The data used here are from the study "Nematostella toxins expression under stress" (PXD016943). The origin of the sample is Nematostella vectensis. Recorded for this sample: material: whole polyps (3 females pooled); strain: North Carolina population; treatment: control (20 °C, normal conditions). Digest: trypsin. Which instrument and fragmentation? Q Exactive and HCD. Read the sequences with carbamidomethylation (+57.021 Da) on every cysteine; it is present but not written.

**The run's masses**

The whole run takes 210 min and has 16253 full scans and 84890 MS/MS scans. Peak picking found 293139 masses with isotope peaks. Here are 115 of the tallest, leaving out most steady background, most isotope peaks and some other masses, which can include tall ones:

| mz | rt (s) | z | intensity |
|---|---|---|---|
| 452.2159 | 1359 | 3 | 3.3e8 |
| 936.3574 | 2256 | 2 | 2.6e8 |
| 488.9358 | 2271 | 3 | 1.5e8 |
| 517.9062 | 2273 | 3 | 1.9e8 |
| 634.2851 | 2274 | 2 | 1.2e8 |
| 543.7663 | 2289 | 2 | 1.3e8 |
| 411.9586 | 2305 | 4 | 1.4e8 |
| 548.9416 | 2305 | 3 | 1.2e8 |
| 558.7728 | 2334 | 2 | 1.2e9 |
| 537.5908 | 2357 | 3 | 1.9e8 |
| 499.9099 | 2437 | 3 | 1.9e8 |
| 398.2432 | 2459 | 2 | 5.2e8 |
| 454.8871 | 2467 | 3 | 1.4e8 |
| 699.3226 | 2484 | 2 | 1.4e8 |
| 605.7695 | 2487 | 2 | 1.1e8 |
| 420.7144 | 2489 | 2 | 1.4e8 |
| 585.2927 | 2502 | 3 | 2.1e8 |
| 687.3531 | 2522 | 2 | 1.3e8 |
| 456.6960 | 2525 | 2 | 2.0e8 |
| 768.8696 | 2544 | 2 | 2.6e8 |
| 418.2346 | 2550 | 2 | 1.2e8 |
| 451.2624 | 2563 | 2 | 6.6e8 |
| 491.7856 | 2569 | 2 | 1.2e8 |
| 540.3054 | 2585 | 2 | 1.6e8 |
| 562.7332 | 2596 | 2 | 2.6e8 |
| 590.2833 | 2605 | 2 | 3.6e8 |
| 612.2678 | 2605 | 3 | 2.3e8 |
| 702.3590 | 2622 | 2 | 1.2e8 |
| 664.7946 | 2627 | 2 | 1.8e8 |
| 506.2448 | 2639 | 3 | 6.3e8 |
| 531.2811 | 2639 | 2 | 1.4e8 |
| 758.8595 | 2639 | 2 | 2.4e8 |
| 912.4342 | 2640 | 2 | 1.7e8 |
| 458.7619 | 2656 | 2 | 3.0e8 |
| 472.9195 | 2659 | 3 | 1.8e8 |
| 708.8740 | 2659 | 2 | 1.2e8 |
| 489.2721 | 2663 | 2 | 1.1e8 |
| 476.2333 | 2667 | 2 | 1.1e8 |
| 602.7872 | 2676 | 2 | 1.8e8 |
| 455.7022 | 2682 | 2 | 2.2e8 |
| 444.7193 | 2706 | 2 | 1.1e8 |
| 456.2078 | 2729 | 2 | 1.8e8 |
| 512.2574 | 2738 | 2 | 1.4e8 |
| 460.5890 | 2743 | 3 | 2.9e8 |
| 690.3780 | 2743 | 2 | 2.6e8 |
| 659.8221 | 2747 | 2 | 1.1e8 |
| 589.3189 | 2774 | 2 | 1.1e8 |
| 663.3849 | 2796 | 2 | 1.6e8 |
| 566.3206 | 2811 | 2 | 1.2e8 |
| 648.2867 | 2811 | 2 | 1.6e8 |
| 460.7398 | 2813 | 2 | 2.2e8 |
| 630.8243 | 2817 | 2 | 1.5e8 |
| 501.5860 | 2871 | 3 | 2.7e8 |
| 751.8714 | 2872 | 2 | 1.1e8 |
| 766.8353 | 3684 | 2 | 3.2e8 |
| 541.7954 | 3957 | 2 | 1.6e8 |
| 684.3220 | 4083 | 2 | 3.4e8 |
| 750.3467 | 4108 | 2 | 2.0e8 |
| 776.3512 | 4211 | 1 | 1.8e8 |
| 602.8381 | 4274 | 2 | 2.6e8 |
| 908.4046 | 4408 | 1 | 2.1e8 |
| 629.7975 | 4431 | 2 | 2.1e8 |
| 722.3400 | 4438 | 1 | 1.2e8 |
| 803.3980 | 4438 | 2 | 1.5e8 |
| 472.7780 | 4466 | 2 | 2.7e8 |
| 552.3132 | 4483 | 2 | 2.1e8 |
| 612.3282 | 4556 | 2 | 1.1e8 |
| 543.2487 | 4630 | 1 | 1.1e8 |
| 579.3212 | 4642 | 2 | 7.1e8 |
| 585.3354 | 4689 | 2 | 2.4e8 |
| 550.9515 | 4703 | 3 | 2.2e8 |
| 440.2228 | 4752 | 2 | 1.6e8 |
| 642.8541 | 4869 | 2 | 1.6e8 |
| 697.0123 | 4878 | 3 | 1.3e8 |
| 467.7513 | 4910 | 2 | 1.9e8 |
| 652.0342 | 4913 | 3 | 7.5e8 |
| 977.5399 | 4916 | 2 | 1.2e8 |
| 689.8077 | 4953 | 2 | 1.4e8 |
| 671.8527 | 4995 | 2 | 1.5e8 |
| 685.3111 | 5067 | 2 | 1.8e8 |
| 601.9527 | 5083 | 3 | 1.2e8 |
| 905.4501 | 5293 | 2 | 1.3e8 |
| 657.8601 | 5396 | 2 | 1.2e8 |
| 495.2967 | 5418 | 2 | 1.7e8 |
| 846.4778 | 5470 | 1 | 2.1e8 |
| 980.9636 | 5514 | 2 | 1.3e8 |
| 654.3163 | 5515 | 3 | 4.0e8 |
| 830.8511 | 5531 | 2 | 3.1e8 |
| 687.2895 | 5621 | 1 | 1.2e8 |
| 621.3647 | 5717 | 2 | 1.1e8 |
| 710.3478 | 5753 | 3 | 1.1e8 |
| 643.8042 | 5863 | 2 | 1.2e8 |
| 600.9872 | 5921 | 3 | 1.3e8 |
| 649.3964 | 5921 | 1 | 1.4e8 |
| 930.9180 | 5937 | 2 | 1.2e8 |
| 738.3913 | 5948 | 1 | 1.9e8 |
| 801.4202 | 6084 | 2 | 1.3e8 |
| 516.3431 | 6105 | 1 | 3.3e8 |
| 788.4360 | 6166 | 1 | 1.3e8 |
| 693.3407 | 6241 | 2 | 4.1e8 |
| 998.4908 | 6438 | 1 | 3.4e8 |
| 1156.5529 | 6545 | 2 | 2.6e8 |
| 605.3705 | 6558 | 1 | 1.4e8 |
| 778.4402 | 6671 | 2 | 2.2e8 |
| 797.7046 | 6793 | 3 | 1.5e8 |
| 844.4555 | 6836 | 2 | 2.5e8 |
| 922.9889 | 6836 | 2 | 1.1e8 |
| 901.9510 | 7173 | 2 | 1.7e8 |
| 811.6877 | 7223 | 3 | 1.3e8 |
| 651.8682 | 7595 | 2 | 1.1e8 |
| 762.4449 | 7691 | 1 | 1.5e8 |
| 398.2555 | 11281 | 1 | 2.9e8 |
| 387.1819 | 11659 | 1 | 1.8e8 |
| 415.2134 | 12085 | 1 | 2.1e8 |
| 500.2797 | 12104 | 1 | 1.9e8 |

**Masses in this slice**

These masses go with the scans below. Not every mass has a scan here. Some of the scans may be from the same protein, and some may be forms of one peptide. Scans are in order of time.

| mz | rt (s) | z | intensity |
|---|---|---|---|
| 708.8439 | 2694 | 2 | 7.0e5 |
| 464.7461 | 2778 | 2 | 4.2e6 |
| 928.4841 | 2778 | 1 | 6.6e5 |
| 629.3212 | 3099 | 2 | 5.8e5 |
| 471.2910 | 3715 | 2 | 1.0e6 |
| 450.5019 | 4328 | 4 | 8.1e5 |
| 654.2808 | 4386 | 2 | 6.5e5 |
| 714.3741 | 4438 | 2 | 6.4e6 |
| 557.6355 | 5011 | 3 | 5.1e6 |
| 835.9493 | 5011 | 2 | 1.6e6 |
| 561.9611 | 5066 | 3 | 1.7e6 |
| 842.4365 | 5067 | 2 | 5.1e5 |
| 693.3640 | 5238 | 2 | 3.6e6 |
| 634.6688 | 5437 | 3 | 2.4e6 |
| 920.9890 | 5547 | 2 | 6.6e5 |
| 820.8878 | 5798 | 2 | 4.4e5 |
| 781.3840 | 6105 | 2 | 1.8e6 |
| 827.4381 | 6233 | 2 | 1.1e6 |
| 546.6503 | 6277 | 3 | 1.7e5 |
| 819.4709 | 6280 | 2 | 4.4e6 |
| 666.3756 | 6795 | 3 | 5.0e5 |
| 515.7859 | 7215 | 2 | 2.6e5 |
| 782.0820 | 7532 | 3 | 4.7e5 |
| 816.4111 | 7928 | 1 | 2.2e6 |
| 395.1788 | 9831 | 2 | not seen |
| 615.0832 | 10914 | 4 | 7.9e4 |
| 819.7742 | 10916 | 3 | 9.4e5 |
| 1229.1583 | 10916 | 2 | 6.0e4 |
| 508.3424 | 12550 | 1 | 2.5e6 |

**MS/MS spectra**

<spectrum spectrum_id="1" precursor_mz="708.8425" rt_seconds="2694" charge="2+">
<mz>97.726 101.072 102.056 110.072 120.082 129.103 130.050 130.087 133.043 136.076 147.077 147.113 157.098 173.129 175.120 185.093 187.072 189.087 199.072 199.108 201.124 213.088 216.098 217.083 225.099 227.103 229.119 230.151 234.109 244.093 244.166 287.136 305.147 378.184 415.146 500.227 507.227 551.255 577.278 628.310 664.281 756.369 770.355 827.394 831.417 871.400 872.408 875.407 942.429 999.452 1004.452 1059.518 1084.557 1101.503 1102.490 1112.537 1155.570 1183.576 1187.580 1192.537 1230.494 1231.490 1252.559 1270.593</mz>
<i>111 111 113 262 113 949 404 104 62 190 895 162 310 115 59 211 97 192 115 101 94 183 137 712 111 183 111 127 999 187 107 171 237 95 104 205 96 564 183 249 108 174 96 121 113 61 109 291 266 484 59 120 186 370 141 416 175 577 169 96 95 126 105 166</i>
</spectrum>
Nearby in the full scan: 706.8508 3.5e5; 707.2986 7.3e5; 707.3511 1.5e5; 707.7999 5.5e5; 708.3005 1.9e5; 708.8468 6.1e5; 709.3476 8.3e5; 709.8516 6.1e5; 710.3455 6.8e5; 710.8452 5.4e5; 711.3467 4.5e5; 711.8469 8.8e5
Candidate sequences:
  AIRGDDGAADGLASQ	99%
Source protein: DJ-1/PfpI domain-containing protein (NEMVEDRAFT_v1g190290, A7SJ12)
Peak annotations: y1 147.077 | y2 234.109 | y3 305.147 | b6 628.310 | b8 756.369 | b10 942.429 | b11 999.452 | b11++ 500.227 | b12 1112.537 | b13 1183.576 | y1-NH3 130.050 | y2-H2O 216.098 | y2-NH3 217.083 | y3-H2O 287.136 | int AD 187.072 | int DGA 244.093 | immonium Q 101.072

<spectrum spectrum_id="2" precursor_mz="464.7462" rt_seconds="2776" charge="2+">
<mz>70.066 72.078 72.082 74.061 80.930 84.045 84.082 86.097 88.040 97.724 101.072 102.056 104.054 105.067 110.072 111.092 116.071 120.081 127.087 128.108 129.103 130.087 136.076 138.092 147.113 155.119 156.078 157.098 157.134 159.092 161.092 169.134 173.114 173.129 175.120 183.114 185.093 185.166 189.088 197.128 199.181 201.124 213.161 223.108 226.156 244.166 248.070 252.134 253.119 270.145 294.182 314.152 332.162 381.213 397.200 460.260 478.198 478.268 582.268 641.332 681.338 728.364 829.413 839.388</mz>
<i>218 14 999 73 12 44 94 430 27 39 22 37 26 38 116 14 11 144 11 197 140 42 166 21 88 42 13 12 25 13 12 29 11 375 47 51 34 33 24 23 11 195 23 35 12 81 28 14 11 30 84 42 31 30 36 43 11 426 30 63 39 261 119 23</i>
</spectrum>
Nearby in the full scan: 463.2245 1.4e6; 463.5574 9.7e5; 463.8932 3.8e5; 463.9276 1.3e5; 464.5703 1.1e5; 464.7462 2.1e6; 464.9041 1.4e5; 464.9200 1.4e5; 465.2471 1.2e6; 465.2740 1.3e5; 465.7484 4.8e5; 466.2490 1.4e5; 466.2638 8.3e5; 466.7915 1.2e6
Candidate sequences:
  VTSYPSFK	99%
Source protein: DJ-1/PfpI domain-containing protein (NEMVEDRAFT_v1g190290, A7SJ12)
Peak annotations: y1 147.113 | y2 294.182 | y3 381.213 | y4 478.268 | y5 641.332 | y6 728.364 | y7 829.413 | b2 201.124 | y1-H2O 129.103 | y1-NH3 130.087 | y4-H2O 460.260 | b2-H2O 183.114 | b3-H2O 270.145 | a2 173.129 | int PS-CO 157.098 | int TS-CO 161.092 | int PS 185.093 | int TS 189.088 | int PSF-H2O 314.152 | int PSF 332.162 | immonium P 70.066 | immonium V 72.082 | immonium T 74.061 | immonium K-NH3 84.082 | immonium F 120.081 | immonium Y 136.076

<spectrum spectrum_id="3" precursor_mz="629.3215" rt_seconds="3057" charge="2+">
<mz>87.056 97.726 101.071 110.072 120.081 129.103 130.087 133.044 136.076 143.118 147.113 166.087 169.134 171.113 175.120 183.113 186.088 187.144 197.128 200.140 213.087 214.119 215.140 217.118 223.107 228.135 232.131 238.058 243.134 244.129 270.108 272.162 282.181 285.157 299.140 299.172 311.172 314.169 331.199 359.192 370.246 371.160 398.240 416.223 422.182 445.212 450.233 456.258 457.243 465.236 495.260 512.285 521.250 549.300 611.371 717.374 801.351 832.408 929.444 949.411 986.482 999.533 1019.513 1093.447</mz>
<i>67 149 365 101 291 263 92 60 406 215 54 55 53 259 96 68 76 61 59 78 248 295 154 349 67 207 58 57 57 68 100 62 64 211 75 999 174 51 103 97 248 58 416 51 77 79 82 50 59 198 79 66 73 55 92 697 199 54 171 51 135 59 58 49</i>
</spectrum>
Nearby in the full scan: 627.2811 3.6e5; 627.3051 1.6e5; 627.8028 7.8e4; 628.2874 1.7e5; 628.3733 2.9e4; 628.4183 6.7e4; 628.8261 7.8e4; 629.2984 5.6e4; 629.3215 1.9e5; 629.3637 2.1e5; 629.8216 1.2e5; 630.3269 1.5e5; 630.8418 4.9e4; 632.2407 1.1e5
Candidate sequences:
  GLTGPDPVVCSR	99%
Source protein: DJ-1/PfpI domain-containing protein (NEMVEDRAFT_v1g190290, A7SJ12)
Peak annotations: y1 175.120 | y3 422.182 | y4 521.250 | y6 717.374 | y6++ 359.192 | y7 832.408 | y8 929.444 | y8++ 465.236 | y9 986.482 | b2 171.113 | b3 272.162 | b4-H2O 311.172 | a2 143.118 | int GPD 270.108 | int TGPD 371.160 | immonium C(cam) 133.044

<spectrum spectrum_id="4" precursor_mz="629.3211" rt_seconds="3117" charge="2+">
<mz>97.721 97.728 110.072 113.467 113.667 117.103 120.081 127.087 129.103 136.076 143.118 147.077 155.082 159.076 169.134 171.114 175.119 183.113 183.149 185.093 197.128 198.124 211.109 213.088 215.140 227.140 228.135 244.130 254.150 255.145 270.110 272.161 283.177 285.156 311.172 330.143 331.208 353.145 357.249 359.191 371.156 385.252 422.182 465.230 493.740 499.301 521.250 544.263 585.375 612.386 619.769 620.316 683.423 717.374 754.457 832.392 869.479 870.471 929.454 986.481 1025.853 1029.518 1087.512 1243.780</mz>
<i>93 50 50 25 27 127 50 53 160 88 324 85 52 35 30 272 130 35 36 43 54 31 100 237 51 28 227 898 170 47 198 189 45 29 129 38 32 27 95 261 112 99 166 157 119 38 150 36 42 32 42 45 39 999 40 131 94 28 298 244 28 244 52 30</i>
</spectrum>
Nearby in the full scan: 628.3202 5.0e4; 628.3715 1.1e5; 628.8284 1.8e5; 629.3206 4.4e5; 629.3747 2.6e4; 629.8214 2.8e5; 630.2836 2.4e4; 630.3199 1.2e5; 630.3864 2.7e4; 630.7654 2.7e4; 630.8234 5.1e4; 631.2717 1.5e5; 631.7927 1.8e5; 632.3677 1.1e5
Same precursor as scan 3. Recurring here: scan 3's y3, y4, y6, y6++, y7, y8, y8++ and y9.
Candidate sequences:
  GLTGPDPVVCSR	99%
Source protein: DJ-1/PfpI domain-containing protein (NEMVEDRAFT_v1g190290, A7SJ12)
Peak annotations: y1 175.119 | y3 422.182 | y4 521.250 | y5 620.316 | y6 717.374 | y6++ 359.191 | y7 832.392 | y8 929.454 | y8++ 465.230 | y9 986.481 | y9++ 493.740 | y10 1087.512 | y10++ 544.263 | b2 171.114 | b3 272.161 | b3-H2O 254.150 | b4-H2O 311.172 | a2 143.118 | int GP-CO 127.087 | int GP 155.082 | int TG 159.076 | int PV-CO 169.134 | int PD-CO 185.093 | int PV 197.128 | int PD 213.088 | int LT 215.140 | int GPD 270.110 | int TGPD 371.156

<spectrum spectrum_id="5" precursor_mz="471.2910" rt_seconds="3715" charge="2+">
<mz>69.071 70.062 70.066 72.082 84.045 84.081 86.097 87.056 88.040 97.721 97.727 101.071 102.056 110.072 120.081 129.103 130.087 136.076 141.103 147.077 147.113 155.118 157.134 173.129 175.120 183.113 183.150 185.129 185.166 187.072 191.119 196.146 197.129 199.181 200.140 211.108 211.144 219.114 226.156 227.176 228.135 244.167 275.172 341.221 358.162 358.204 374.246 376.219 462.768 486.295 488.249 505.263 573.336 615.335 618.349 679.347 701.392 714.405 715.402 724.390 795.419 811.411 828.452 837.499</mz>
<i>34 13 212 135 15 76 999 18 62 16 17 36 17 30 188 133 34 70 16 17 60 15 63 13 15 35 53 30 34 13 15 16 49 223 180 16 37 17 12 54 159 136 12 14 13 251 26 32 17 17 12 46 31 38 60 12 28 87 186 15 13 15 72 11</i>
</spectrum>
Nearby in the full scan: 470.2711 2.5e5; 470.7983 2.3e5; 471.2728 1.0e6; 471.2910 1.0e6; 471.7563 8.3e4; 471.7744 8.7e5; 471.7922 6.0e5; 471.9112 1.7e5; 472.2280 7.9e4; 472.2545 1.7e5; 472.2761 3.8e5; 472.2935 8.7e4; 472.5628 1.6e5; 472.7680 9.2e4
Candidate sequences:
  LLPLETGAK	99%
Source protein: Acyl-coenzyme A oxidase (NEMVEDRAFT_v1g86003, A7RLE0)
Peak annotations: y1 147.113 | y3 275.172 | y4 376.219 | y5 505.263 | y6 618.349 | y7 715.402 | y7++ 358.204 | b2 227.176 | y1-H2O 129.103 | y1-NH3 130.087 | y2-H2O 200.140 | a2 199.181 | int LP-CO 183.150 | int LP 211.144 | immonium P 70.066 | immonium E-H2O 84.045 | immonium K-NH3 84.081 | immonium L/I 86.097 | immonium E 102.056

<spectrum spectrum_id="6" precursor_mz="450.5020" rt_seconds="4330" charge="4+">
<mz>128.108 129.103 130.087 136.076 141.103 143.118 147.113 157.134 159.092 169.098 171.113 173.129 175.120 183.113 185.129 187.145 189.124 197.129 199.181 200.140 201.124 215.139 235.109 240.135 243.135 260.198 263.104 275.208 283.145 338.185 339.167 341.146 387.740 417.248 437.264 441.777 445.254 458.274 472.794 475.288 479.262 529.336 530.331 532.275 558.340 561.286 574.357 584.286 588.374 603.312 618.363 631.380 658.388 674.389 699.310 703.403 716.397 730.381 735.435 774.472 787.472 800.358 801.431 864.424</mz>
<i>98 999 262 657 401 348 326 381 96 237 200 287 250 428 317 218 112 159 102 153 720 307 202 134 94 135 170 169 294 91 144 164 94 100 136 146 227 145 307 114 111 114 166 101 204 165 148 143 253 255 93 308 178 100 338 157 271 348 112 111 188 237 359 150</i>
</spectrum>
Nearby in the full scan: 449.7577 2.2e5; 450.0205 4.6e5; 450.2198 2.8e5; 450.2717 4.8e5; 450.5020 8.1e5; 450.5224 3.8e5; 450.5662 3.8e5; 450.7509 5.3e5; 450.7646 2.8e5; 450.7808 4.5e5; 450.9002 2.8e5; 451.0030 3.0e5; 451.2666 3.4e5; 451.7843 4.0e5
Candidate sequences:
  QVQVKPDMGLEDALKK	90%
Source protein: DJ-1/PfpI domain-containing protein (NEMVEDRAFT_v1g190290, A7SJ12)
Peak annotations: y1 147.113 | y2 275.208 | y5 574.357 | y6 703.403 | y1-H2O 129.103 | y1-NH3 130.087 | b3-H2O 338.185 | b3-NH3 339.167 | a2 200.140
Probably mixed in: LGVTIIER, 2+, precursor 450.78. Ions: b2 171.113 | y1 175.120 | y3 417.248 | y4 530.331 | y5 631.380 | y7 787.472

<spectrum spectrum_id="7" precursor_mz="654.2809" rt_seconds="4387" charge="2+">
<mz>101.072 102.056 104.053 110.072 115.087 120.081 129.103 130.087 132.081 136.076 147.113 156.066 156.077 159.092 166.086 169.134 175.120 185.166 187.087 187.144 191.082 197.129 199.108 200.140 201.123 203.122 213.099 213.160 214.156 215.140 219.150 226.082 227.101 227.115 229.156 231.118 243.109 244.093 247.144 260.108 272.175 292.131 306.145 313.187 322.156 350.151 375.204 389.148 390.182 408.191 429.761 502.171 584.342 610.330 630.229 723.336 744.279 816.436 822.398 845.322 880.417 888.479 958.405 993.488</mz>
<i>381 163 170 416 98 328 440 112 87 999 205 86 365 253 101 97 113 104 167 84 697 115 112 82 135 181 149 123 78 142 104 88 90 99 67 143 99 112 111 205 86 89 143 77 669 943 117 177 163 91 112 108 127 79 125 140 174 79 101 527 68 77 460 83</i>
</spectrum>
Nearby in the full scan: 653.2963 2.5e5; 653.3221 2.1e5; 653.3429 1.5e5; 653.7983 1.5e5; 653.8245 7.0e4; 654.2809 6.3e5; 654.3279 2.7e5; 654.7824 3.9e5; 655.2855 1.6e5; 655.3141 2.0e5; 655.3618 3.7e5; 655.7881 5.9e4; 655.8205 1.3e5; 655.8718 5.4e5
Candidate sequences:
  YWITNGACDAH	99%
Source protein: Acyl-coenzyme A oxidase (NEMVEDRAFT_v1g86003, A7RLE0)
Peak annotations: y1 156.077 | y2 227.115 | y4 502.171 | y6 630.229 | y7 744.279 | y8 845.322 | y9 958.405 | b2 350.151 | a2 322.156 | int IT-CO 187.144 | int IT-H2O 197.129 | int IT 215.140 | int NGA 243.109 | immonium H 110.072 | immonium Y 136.076 | immonium W 159.092

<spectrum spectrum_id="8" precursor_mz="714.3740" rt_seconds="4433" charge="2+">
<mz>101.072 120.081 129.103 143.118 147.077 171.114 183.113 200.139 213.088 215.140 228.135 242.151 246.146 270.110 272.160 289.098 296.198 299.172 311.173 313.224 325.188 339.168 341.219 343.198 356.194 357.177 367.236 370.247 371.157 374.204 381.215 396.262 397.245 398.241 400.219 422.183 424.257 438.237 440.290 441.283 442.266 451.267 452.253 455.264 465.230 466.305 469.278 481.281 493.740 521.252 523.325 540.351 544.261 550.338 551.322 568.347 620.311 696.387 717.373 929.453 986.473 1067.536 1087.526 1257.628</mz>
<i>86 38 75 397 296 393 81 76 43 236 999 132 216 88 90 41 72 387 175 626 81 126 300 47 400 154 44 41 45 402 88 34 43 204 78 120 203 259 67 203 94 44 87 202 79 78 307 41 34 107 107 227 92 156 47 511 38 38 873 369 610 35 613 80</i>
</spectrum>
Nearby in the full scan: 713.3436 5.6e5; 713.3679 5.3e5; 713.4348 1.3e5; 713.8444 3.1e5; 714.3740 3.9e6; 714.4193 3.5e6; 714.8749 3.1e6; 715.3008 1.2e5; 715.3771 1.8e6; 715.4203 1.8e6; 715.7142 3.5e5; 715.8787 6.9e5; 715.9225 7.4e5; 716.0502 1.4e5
Relative to scan 3, the neutral mass is about 170.11 Da heavier. Shared peaks include scan 3's y3, y4, y6, y8, y8++ and y9. Moved by the same mass: that scan's b2 to 341.219 (b4 here), b3 to 442.266 (b5 here).
Candidate sequences:
  VAGLTGPDPVVCSR	99%
Source protein: DJ-1/PfpI domain-containing protein (NEMVEDRAFT_v1g190290, A7SJ12)
Peak annotations: y3 422.183 | y4 521.252 | y6 717.373 | y8 929.453 | y8++ 465.230 | y9 986.473 | y9++ 493.740 | y10 1087.526 | y10++ 544.261 | y12 1257.628 | b2 171.114 | b3 228.135 | b4 341.219 | b5 442.266 | b5-H2O 424.257 | b6-H2O 481.281 | a2 143.118 | a3 200.139 | a4 313.224 | int PD 213.088 | int LT 215.140 | int AGL 242.151 | int GPD 270.110 | int GLT 272.160 | int PVV 296.198 | int AGLT 343.198 | int TGPD 371.157

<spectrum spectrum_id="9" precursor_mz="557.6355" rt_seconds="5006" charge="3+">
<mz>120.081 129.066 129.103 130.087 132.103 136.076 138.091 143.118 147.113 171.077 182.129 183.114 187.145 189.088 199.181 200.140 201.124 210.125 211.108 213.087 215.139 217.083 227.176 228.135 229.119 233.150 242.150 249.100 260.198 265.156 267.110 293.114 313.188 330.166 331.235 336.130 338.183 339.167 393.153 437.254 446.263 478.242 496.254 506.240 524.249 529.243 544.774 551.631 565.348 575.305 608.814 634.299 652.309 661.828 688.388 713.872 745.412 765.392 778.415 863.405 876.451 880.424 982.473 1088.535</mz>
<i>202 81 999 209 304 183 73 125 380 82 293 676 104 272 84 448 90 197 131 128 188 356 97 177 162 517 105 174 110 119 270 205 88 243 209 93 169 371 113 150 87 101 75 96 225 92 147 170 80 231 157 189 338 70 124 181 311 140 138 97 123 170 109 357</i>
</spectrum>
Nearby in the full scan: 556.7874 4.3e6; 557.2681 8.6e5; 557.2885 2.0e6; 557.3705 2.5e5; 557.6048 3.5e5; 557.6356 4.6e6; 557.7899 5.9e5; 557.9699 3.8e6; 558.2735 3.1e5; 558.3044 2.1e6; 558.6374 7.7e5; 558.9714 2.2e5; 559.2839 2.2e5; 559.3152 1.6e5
Relative to scan 6, this peptide measures about 128.09 Da lighter. Recurring here: that scan's y1. Moved by the same mass: scan 6's y5 to 446.263 (y4 here), y6 to 575.305 (y5 here).
Candidate sequences:
  QVQVKPDMGLEDALK	99%
Source protein: DJ-1/PfpI domain-containing protein (NEMVEDRAFT_v1g190290, A7SJ12)
Peak annotations: y1 147.113 | y2 260.198 | y3 331.235 | y4 446.263 | y5 575.305 | y6 688.388 | y7 745.412 | y8 876.451 | y10 1088.535 | y10++ 544.774 | y11++ 608.814 | b2 228.135 | y1-H2O 129.103 | y1-NH3 130.087 | y13-NH3++ 713.872 | b2-H2O 210.125 | b2-NH3 211.108 | b3-H2O 338.183 | b3-NH3 339.167 | b4-H2O 437.254 | b5-H2O 565.348 | b7-NH3 778.415 | b12-H2O++ 661.828 | a2 200.140 | precursor-H2O+++ 551.631

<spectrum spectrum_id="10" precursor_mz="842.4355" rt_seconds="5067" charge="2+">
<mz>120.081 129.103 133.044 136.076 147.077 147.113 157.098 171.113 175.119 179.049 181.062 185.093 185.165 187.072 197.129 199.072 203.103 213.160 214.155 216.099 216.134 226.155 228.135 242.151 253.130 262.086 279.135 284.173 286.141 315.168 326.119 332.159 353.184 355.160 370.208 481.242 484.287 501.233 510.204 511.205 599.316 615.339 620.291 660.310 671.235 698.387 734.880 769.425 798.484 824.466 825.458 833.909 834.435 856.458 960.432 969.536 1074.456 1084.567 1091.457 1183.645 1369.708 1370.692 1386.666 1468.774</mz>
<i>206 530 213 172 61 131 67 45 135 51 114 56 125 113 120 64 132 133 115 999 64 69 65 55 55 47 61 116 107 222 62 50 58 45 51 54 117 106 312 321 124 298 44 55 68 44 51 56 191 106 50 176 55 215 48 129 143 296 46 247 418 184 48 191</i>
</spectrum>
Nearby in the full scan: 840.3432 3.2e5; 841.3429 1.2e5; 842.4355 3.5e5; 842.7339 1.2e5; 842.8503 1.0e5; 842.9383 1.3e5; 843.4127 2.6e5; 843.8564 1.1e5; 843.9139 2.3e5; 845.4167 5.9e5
Candidate sequences:
  SQVGEVDLSAVDSLHK	99%
Source protein: Acyl-coenzyme A oxidase (NEMVEDRAFT_v1g86003, A7RLE0)
Peak annotations: y1 147.113 | y2 284.173 | y4 484.287 | y5 599.316 | y6 698.387 | y7 769.425 | y8 856.458 | y9 969.536 | y10 1084.567 | y11 1183.645 | y13 1369.708 | y14 1468.774 | y14++ 734.880 | b2 216.099 | b3 315.168 | b5 501.233 | y1-H2O 129.103 | b2-NH3 199.072 | b4-NH3 355.160 | precursor-NH3++ 833.909 | int VG 157.098 | int AV 171.113 | int GE 187.072 | int QV 228.135 | int VGE 286.141

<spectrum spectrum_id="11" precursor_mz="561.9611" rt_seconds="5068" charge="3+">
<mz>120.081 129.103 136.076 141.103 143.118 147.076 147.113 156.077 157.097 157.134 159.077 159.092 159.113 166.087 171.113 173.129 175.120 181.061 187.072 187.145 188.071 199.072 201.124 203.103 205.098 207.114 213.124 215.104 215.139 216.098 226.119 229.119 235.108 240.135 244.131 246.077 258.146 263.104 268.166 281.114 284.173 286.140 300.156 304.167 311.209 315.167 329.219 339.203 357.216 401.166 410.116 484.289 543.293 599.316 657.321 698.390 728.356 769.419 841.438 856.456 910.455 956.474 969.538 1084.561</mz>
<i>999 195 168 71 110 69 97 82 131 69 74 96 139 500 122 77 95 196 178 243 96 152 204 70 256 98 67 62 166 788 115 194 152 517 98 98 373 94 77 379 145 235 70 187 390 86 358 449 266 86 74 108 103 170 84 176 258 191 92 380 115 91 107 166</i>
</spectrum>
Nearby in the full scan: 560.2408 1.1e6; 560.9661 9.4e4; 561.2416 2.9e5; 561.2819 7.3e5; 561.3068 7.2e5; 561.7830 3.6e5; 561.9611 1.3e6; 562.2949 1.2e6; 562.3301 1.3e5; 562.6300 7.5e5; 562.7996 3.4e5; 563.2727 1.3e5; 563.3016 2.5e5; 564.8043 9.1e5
Same neutral mass as scan 10, in a different charge state and at about the same time. Recurring here: scan 10's y2, y4, y5, y6, y7, y8, y9 and y10.
Candidate sequences:
  SQVGEVDLSAVDSLHK	99%
Source protein: Acyl-coenzyme A oxidase (NEMVEDRAFT_v1g86003, A7RLE0)
Peak annotations: y1 147.113 | y2 284.173 | y4 484.289 | y5 599.316 | y6 698.390 | y7 769.419 | y8 856.456 | y9 969.538 | y10 1084.561 | b2 216.098 | b3 315.167 | y1-H2O 129.103 | b2-NH3 199.072 | int SAV-H2O 240.135 | int SAV 258.146 | int VGE 286.140 | int GEVD 401.166

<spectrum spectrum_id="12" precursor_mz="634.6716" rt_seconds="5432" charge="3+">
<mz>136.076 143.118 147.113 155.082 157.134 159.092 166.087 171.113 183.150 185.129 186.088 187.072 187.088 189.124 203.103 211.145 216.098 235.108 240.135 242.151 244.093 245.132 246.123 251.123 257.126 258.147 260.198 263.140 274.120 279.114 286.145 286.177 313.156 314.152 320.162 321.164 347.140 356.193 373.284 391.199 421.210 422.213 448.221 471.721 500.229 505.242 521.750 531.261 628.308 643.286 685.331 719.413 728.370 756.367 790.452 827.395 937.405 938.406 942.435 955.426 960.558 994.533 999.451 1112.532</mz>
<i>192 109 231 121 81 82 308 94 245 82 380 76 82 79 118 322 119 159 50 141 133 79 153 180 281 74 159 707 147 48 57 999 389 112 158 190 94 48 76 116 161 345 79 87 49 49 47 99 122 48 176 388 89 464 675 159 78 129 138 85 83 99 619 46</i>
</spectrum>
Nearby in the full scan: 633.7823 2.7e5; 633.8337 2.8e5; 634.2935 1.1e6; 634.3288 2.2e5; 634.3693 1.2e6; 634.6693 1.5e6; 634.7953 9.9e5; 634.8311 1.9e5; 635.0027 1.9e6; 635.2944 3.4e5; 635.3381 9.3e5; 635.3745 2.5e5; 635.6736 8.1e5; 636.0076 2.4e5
Relative to scan 1, the neutral mass is about 485.32 Da heavier. The peaks in common include scan 1's b6, b8, b10, b11, b11++ and b12. Moved by the same mass: that scan's y3 to 790.452 (y7 here).
Candidate sequences:
  AIRGDDGAADGLASQMLLK	90%
Source protein: DJ-1/PfpI domain-containing protein (NEMVEDRAFT_v1g190290, A7SJ12)
Peak annotations: y1 147.113 | y2 260.198 | y3 373.284 | y6 719.413 | y7 790.452 | y9 960.558 | b2 185.129 | b6 628.308 | b7 685.331 | b8 756.367 | b9 827.395 | b10 942.435 | b10++ 471.721 | b11 999.451 | b11++ 500.229 | b12 1112.532 | a2 157.134 | a8 728.370 | int GLA 242.151 | int DGA 244.093 | int SQM 347.140

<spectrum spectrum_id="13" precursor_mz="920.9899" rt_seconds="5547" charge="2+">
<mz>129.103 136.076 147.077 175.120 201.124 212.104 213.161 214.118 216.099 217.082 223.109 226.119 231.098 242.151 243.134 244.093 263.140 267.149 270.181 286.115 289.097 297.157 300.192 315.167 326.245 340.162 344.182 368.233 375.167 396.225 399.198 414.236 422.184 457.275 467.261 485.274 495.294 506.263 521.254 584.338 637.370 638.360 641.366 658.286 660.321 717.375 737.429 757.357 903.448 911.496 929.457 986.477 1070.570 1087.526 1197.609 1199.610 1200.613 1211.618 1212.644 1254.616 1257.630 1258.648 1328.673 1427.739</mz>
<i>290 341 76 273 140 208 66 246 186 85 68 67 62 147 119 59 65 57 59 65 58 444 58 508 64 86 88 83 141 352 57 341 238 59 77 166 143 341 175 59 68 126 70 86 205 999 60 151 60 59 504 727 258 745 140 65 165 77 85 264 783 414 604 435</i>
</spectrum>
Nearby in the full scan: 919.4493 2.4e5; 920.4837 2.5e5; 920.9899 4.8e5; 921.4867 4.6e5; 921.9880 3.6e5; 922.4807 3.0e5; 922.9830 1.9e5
Against scan 8, the neutral mass is about 413.23 Da heavier. Shared peaks include scan 8's y3, y4, y6, y8, y9, y10 and y12. Moved by the same mass: that scan's b2 to 584.338 (b6 here), b3 to 641.366 (b7 here).
Candidate sequences:
  VNTVVAGLTGPDPVVCSR	99%
Source protein: DJ-1/PfpI domain-containing protein (NEMVEDRAFT_v1g190290, A7SJ12)
Peak annotations: y1 175.120 | y3 422.184 | y4 521.254 | y6 717.375 | y8 929.457 | y9 986.477 | y10 1087.526 | y11 1200.613 | y12 1257.630 | y13 1328.673 | y14 1427.739 | b2 214.118 | b3 315.167 | b4 414.236 | b6 584.338 | b7 641.366 | b3-H2O 297.157 | b4-H2O 396.225 | b5-H2O 495.294 | b8-NH3 737.429 | int TV 201.124 | int NT 216.099 | int AGL 242.151 | int VVA 270.181 | int TVV 300.192

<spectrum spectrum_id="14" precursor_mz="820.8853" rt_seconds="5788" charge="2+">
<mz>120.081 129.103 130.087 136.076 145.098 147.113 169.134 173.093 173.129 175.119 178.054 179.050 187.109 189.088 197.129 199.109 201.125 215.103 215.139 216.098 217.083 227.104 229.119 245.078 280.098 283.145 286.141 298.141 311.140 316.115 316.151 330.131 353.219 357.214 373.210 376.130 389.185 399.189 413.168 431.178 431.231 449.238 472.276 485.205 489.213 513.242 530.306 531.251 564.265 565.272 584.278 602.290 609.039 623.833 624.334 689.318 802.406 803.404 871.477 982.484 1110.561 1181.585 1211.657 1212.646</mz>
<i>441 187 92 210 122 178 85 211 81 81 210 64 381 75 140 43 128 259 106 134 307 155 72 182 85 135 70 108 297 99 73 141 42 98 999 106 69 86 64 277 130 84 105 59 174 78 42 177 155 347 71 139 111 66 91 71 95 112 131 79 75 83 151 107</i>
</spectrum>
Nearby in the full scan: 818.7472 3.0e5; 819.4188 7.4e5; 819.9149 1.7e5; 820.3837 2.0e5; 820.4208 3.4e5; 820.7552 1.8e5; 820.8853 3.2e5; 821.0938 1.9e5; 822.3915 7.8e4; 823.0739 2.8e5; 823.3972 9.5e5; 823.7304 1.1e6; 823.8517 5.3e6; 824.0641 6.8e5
Candidate sequences:
  DVDEAQEYFAVPEK isolated at M+1	99%
Source protein: MACPF domain-containing protein (NEMVEDRAFT_v1g204809, A7S0A0)
Peak annotations: y1 147.113 | y3 373.210 | y4 472.276 | y8 982.484 | y9 1110.561 | y10 1181.585 | b2 215.103 | b3 330.131 | y1-H2O 129.103 | y1-NH3 130.087 | a2 187.109 | int DEA 316.115 | immonium F 120.081 | immonium Y 136.076

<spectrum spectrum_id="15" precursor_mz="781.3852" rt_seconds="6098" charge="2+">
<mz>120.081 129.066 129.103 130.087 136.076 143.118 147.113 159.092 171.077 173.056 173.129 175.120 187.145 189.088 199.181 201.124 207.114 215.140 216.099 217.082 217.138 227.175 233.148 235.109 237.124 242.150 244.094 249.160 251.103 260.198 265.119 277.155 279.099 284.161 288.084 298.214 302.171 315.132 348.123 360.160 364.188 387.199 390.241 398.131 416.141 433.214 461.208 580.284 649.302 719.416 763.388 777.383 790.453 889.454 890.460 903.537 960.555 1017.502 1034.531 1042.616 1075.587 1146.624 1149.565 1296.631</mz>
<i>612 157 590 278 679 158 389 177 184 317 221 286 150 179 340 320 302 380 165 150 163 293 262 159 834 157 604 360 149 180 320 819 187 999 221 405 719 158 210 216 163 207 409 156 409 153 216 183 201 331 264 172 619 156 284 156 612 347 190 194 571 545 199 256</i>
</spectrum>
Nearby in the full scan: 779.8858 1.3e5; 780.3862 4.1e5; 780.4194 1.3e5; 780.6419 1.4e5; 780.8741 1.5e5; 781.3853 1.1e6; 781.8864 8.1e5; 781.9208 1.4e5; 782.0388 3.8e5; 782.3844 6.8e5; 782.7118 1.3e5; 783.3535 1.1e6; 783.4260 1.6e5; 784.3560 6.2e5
Against scan 12, the neutral mass is about 340.24 Da lighter. Shared peaks include that scan's y1, y2, y6, y7 and y9.
Candidate sequences:
  GDDGAADGLASQMLLK	99%
Source protein: DJ-1/PfpI domain-containing protein (NEMVEDRAFT_v1g190290, A7SJ12)
Peak annotations: y1 147.113 | y2 260.198 | y6 719.416 | y7 790.453 | y8 903.537 | y9 960.555 | y10 1075.587 | y11 1146.624 | b2 173.056 | b3 288.084 | b5 416.141 | y1-H2O 129.103 | y1-NH3 130.087 | b5-H2O 398.131 | int GLA 242.150 | int DGA 244.094 | int DGAA 315.132

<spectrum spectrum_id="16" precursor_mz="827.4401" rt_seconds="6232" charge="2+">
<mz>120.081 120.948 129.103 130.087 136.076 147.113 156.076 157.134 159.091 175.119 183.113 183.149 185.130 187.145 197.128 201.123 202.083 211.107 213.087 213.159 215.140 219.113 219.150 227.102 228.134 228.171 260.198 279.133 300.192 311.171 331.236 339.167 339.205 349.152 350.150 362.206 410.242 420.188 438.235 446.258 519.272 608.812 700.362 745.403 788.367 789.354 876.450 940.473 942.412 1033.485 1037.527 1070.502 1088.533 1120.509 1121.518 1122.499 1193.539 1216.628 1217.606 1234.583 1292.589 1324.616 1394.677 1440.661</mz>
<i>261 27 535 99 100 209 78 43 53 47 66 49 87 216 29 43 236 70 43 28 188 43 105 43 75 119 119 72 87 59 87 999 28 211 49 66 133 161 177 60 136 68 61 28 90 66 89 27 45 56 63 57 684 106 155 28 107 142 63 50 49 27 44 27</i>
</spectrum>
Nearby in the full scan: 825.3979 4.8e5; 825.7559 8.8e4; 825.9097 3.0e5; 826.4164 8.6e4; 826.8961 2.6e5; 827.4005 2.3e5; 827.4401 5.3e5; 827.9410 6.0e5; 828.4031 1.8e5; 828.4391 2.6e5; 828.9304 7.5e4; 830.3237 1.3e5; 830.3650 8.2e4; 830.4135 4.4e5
Against scan 9, the neutral mass is about 17.02 Da lighter. Shared peaks include that scan's y1, y2, y3, y4, y7, y8, y10 and y11++.
Candidate sequences:
  [-17.0265]-QVQVKPDMGLEDALK	99%
Source protein: DJ-1/PfpI domain-containing protein (NEMVEDRAFT_v1g190290, A7SJ12)
Peak annotations: y1 147.113 | y2 260.198 | y3 331.236 | y4 446.258 | y7 745.403 | y8 876.450 | y10 1088.533 | y11 1216.628 | y11++ 608.812 | b2 211.107 | b3 339.167 | b4 438.235 | b13 1394.677 | y1-H2O 129.103 | y1-NH3 130.087 | a2 183.113 | a3 311.171 | a4 410.242 | int AL-CO 157.134 | int AL 185.130 | int PD 213.087 | int VQ 228.134 | int VK 228.171

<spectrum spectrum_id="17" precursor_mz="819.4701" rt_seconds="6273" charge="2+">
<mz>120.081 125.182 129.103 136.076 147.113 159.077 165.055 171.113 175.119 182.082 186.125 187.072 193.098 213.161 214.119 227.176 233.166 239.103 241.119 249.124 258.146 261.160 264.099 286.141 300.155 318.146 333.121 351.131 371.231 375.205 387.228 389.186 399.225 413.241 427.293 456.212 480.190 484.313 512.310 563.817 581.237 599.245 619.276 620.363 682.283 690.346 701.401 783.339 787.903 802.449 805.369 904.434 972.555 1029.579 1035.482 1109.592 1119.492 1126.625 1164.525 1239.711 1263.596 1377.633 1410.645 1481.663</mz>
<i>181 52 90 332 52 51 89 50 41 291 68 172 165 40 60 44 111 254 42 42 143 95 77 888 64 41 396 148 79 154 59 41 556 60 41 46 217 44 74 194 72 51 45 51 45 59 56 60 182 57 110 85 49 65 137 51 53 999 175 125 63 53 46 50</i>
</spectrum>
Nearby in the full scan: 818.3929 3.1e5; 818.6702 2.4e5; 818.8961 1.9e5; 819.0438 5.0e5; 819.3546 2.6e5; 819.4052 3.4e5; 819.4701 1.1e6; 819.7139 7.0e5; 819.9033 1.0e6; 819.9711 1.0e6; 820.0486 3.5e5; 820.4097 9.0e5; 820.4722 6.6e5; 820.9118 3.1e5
Candidate sequences:
  DAVILPGGLTGAQNLAK	99%
Source protein: DJ-1/PfpI domain-containing protein (NEMVEDRAFT_v1g190290, A7SJ12)
Peak annotations: y1 147.113 | y7 701.401 | y8 802.449 | y10 972.555 | y11 1029.579 | y12 1126.625 | y12++ 563.817 | y13 1239.711 | y13++ 620.363 | b2 187.072 | b3 286.141 | b4 399.225 | b5 512.310 | y1-H2O 129.103 | y12-NH3 1109.592 | a2 159.077 | a3 258.146 | a4 371.231 | a5 484.313 | int AV 171.113 | int VI 213.161 | int IL 227.176

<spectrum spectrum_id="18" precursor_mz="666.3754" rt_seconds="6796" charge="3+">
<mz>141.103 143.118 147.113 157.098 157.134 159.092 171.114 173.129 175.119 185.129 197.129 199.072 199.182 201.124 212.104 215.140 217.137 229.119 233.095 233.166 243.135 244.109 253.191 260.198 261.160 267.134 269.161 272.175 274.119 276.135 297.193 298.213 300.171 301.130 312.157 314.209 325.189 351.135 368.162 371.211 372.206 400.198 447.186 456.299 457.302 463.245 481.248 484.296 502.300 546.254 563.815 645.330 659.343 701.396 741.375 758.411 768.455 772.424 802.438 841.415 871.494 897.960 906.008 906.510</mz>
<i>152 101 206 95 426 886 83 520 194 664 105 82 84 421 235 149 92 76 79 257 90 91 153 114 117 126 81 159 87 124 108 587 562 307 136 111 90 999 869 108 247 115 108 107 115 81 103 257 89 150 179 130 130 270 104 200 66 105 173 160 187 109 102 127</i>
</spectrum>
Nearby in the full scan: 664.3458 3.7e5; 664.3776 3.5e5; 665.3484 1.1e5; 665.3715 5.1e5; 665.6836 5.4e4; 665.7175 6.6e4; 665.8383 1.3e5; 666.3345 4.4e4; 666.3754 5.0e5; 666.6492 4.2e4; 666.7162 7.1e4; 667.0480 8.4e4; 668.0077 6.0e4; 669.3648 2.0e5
Against scan 17, this peptide measures about 359.18 Da heavier. Recurring here: that scan's y1, y7, y8 and y12++. Moved by the same mass: scan 17's b2 to 546.254 (b5 here), b3 to 645.330 (b6 here), b4 to 758.411 (b7 here), b5 to 871.494 (b8 here).
Candidate sequences:
  VPYDAVILPGGLTGAQNLAK	90%
Source protein: DJ-1/PfpI domain-containing protein (NEMVEDRAFT_v1g190290, A7SJ12)
Peak annotations: y1 147.113 | y7 701.396 | y8 802.438 | y12++ 563.815 | b2 197.129 | b5 546.254 | b6 645.330 | b7 758.411 | b8 871.494 | y2-NH3 201.124 | y3-NH3 314.209

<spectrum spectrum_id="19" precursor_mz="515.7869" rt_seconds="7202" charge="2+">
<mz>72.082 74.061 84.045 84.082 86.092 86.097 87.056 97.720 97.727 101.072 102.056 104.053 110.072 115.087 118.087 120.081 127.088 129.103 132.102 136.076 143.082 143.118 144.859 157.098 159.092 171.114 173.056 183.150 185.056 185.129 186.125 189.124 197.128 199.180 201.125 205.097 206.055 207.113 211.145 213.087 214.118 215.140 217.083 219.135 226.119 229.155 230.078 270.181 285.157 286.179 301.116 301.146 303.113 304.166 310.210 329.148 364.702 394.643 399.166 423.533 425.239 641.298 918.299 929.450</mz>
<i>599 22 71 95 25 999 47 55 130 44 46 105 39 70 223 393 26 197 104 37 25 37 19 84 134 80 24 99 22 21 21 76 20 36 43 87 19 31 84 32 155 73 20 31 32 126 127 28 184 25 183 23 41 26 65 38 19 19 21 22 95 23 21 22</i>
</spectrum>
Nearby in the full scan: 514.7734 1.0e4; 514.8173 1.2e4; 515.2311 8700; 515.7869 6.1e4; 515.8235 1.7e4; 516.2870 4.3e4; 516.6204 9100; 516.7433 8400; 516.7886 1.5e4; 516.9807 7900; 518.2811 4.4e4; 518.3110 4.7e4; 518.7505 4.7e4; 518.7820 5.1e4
Candidate sequences: unknown

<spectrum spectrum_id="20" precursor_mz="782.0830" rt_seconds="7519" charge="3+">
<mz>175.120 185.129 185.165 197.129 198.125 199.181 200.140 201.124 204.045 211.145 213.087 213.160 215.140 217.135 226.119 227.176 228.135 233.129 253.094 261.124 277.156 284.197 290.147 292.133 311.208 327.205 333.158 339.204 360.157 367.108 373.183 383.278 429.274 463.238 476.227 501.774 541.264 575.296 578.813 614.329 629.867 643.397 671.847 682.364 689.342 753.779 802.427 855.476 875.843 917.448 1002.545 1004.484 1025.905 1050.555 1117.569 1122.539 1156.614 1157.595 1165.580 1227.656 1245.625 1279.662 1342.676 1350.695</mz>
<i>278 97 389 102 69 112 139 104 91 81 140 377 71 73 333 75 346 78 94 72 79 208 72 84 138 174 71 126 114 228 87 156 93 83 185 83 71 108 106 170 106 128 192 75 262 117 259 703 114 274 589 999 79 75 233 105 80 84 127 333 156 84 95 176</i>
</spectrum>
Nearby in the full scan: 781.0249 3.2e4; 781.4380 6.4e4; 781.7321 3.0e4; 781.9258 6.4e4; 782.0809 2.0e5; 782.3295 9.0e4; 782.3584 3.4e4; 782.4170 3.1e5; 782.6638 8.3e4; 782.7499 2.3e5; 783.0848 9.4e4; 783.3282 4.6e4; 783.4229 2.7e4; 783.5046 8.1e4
Candidate sequences:
  LLRPYPDFPGAISDLNVWDR	99%
Source protein: MACPF domain-containing protein (NEMVEDRAFT_v1g204809, A7S0A0)
Peak annotations: y1 175.120 | y2 290.147 | y3 476.227 | y4 575.296 | y5 689.342 | y6 802.427 | y7 917.448 | y8 1004.484 | y9 1117.569 | y11 1245.625 | y12 1342.676 | y12++ 671.847 | b2 227.176 | b3 383.278 | b5 643.397 | b7 855.476 | b8 1002.545 | b8++ 501.774 | b10 1156.614 | b10++ 578.813 | b11 1227.656 | b11++ 614.329 | a2 199.181 | int AI 185.129 | int LN-CO 200.140 | int IS 201.124 | int PD 213.087 | int PGA 226.119 | int LN 228.135 | int PY-CO 233.129 | int PY 261.124 | int LNV 327.205 | int PGAI 339.204 | int PDF 360.157 | int PGAISD 541.264

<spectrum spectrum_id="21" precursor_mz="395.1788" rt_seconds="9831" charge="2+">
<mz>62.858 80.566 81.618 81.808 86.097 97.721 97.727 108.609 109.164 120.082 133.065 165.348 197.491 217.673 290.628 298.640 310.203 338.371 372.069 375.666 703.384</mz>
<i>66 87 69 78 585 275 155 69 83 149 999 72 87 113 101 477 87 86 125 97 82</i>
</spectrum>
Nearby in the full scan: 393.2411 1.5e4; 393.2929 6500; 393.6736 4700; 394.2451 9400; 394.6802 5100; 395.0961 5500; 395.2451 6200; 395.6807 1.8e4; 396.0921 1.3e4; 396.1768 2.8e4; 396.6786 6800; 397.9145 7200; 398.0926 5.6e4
Candidate sequences: no confident match

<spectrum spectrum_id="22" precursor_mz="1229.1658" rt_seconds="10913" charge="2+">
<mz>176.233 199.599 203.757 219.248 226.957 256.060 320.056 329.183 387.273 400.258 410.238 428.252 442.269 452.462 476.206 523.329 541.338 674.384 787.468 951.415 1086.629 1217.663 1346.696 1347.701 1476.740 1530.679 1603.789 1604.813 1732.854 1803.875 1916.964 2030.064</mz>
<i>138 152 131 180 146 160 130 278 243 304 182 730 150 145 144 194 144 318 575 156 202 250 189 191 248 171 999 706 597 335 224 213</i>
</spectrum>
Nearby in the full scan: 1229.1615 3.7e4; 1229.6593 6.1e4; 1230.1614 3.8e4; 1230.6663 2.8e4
Candidate sequences:
  GSALVILAEGAEEMEAVITADVLR	90%
Source protein: DJ-1/PfpI domain-containing protein (NEMVEDRAFT_v1g190290, A7SJ12)
Peak annotations: y3 387.273 | y6 674.384 | y7 787.468 | y10 1086.629 | y11 1217.663 | y12 1346.696 | y15 1603.789 | y16 1732.854 | y17 1803.875 | y18 1916.964 | y19 2030.064 | b4 329.183 | b5 428.252 | b6 541.338 | b5-H2O 410.238 | b6-H2O 523.329 | a5 400.258 | y12 M+1 1347.701

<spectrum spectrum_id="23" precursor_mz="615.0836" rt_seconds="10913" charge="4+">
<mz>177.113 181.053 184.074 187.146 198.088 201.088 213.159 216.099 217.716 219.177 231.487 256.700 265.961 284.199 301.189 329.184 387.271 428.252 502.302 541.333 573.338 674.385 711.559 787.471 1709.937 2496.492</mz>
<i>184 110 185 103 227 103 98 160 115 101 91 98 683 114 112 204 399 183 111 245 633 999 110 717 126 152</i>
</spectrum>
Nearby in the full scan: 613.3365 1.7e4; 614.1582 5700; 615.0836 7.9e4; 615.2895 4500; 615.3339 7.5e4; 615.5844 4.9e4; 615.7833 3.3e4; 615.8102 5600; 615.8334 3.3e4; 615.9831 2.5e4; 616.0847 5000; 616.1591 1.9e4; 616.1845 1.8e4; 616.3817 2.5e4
The same neutral mass as scan 22, in a different charge state and at about the same time. The peaks in common include that scan's b4, b5, b6, y3, y6 and y7.
Candidate sequences:
  GSALVILAEGAEEMEAVITADVLR	90%
Source protein: DJ-1/PfpI domain-containing protein (NEMVEDRAFT_v1g190290, A7SJ12)
Peak annotations: y3 387.271 | y4 502.302 | y5 573.338 | y6 674.385 | y7 787.471 | b3 216.099 | b4 329.184 | b5 428.252 | b6 541.333 | b3-H2O 198.088 | a4 301.189 | int AE 201.088 | int LV 213.159 | int ALV 284.199

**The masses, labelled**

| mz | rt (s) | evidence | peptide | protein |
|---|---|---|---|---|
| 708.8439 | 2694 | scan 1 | AIRGDDGAADGLASQ | DJ-1/PfpI domain-containing protein (A7SJ12) |
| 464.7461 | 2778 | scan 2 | VTSYPSFK | DJ-1/PfpI domain-containing protein (A7SJ12) |
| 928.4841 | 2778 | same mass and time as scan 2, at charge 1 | VTSYPSFK | DJ-1/PfpI domain-containing protein (A7SJ12) |
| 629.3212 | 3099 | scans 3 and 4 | GLTGPDPVVCSR | DJ-1/PfpI domain-containing protein (A7SJ12) |
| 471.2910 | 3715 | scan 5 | LLPLETGAK | Acyl-coenzyme A oxidase (A7RLE0) |
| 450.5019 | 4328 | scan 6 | QVQVKPDMGLEDALKK | DJ-1/PfpI domain-containing protein (A7SJ12) |
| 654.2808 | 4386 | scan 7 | YWITNGACDAH | Acyl-coenzyme A oxidase (A7RLE0) |
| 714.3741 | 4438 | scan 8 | VAGLTGPDPVVCSR | DJ-1/PfpI domain-containing protein (A7SJ12) |
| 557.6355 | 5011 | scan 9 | QVQVKPDMGLEDALK | DJ-1/PfpI domain-containing protein (A7SJ12) |
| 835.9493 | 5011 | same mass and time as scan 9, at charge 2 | QVQVKPDMGLEDALK | DJ-1/PfpI domain-containing protein (A7SJ12) |
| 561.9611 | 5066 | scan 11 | SQVGEVDLSAVDSLHK | Acyl-coenzyme A oxidase (A7RLE0) |
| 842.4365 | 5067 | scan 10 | SQVGEVDLSAVDSLHK | Acyl-coenzyme A oxidase (A7RLE0) |
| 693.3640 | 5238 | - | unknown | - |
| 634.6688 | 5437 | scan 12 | AIRGDDGAADGLASQMLLK | DJ-1/PfpI domain-containing protein (A7SJ12) |
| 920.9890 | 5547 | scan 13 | VNTVVAGLTGPDPVVCSR | DJ-1/PfpI domain-containing protein (A7SJ12) |
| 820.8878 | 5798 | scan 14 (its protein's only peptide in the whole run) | DVDEAQEYFAVPEK isolated at M+1 | MACPF domain-containing protein (A7S0A0) (rests on one peptide) |
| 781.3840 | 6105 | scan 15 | GDDGAADGLASQMLLK | DJ-1/PfpI domain-containing protein (A7SJ12) |
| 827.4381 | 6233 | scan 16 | [-17.0265]-QVQVKPDMGLEDALK | DJ-1/PfpI domain-containing protein (A7SJ12) |
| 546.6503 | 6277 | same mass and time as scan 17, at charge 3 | DAVILPGGLTGAQNLAK | DJ-1/PfpI domain-containing protein (A7SJ12) |
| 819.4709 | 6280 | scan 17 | DAVILPGGLTGAQNLAK | DJ-1/PfpI domain-containing protein (A7SJ12) |
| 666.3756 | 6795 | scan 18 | VPYDAVILPGGLTGAQNLAK | DJ-1/PfpI domain-containing protein (A7SJ12) |
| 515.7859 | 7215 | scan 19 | unknown | - |
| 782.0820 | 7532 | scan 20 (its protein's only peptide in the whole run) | LLRPYPDFPGAISDLNVWDR | MACPF domain-containing protein (A7S0A0) (rests on one peptide) |
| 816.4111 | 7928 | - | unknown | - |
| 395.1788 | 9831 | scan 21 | unknown | - |
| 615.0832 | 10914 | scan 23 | GSALVILAEGAEEMEAVITADVLR | DJ-1/PfpI domain-containing protein (A7SJ12) |
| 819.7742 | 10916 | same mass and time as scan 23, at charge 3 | GSALVILAEGAEEMEAVITADVLR | DJ-1/PfpI domain-containing protein (A7SJ12) |
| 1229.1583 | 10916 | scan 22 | GSALVILAEGAEEMEAVITADVLR | DJ-1/PfpI domain-containing protein (A7SJ12) |
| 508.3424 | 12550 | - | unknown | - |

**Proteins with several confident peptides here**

- Scans 1, 2, 3, 4, 6, 8, 9, 12, 13, 15, 16, 17, 18, 22 and 23: 12 peptides of DJ-1/PfpI domain-containing protein (NEMVEDRAFT_v1g190290, A7SJ12). These scans cover residues 7-30, 34-87, 126-133 and 174-192 of its 192 residues.
- Scans 5, 7, 10 and 11: 3 peptides of Acyl-coenzyme A oxidase (NEMVEDRAFT_v1g86003, A7RLE0). These scans cover residues 159-169, 429-444 and 535-543 of its 594 residues.
- Scans 14 and 20: 2 peptides of MACPF domain-containing protein (NEMVEDRAFT_v1g204809, A7S0A0). These scans cover residues 688-701 and 1035-1054 of its 1170 residues.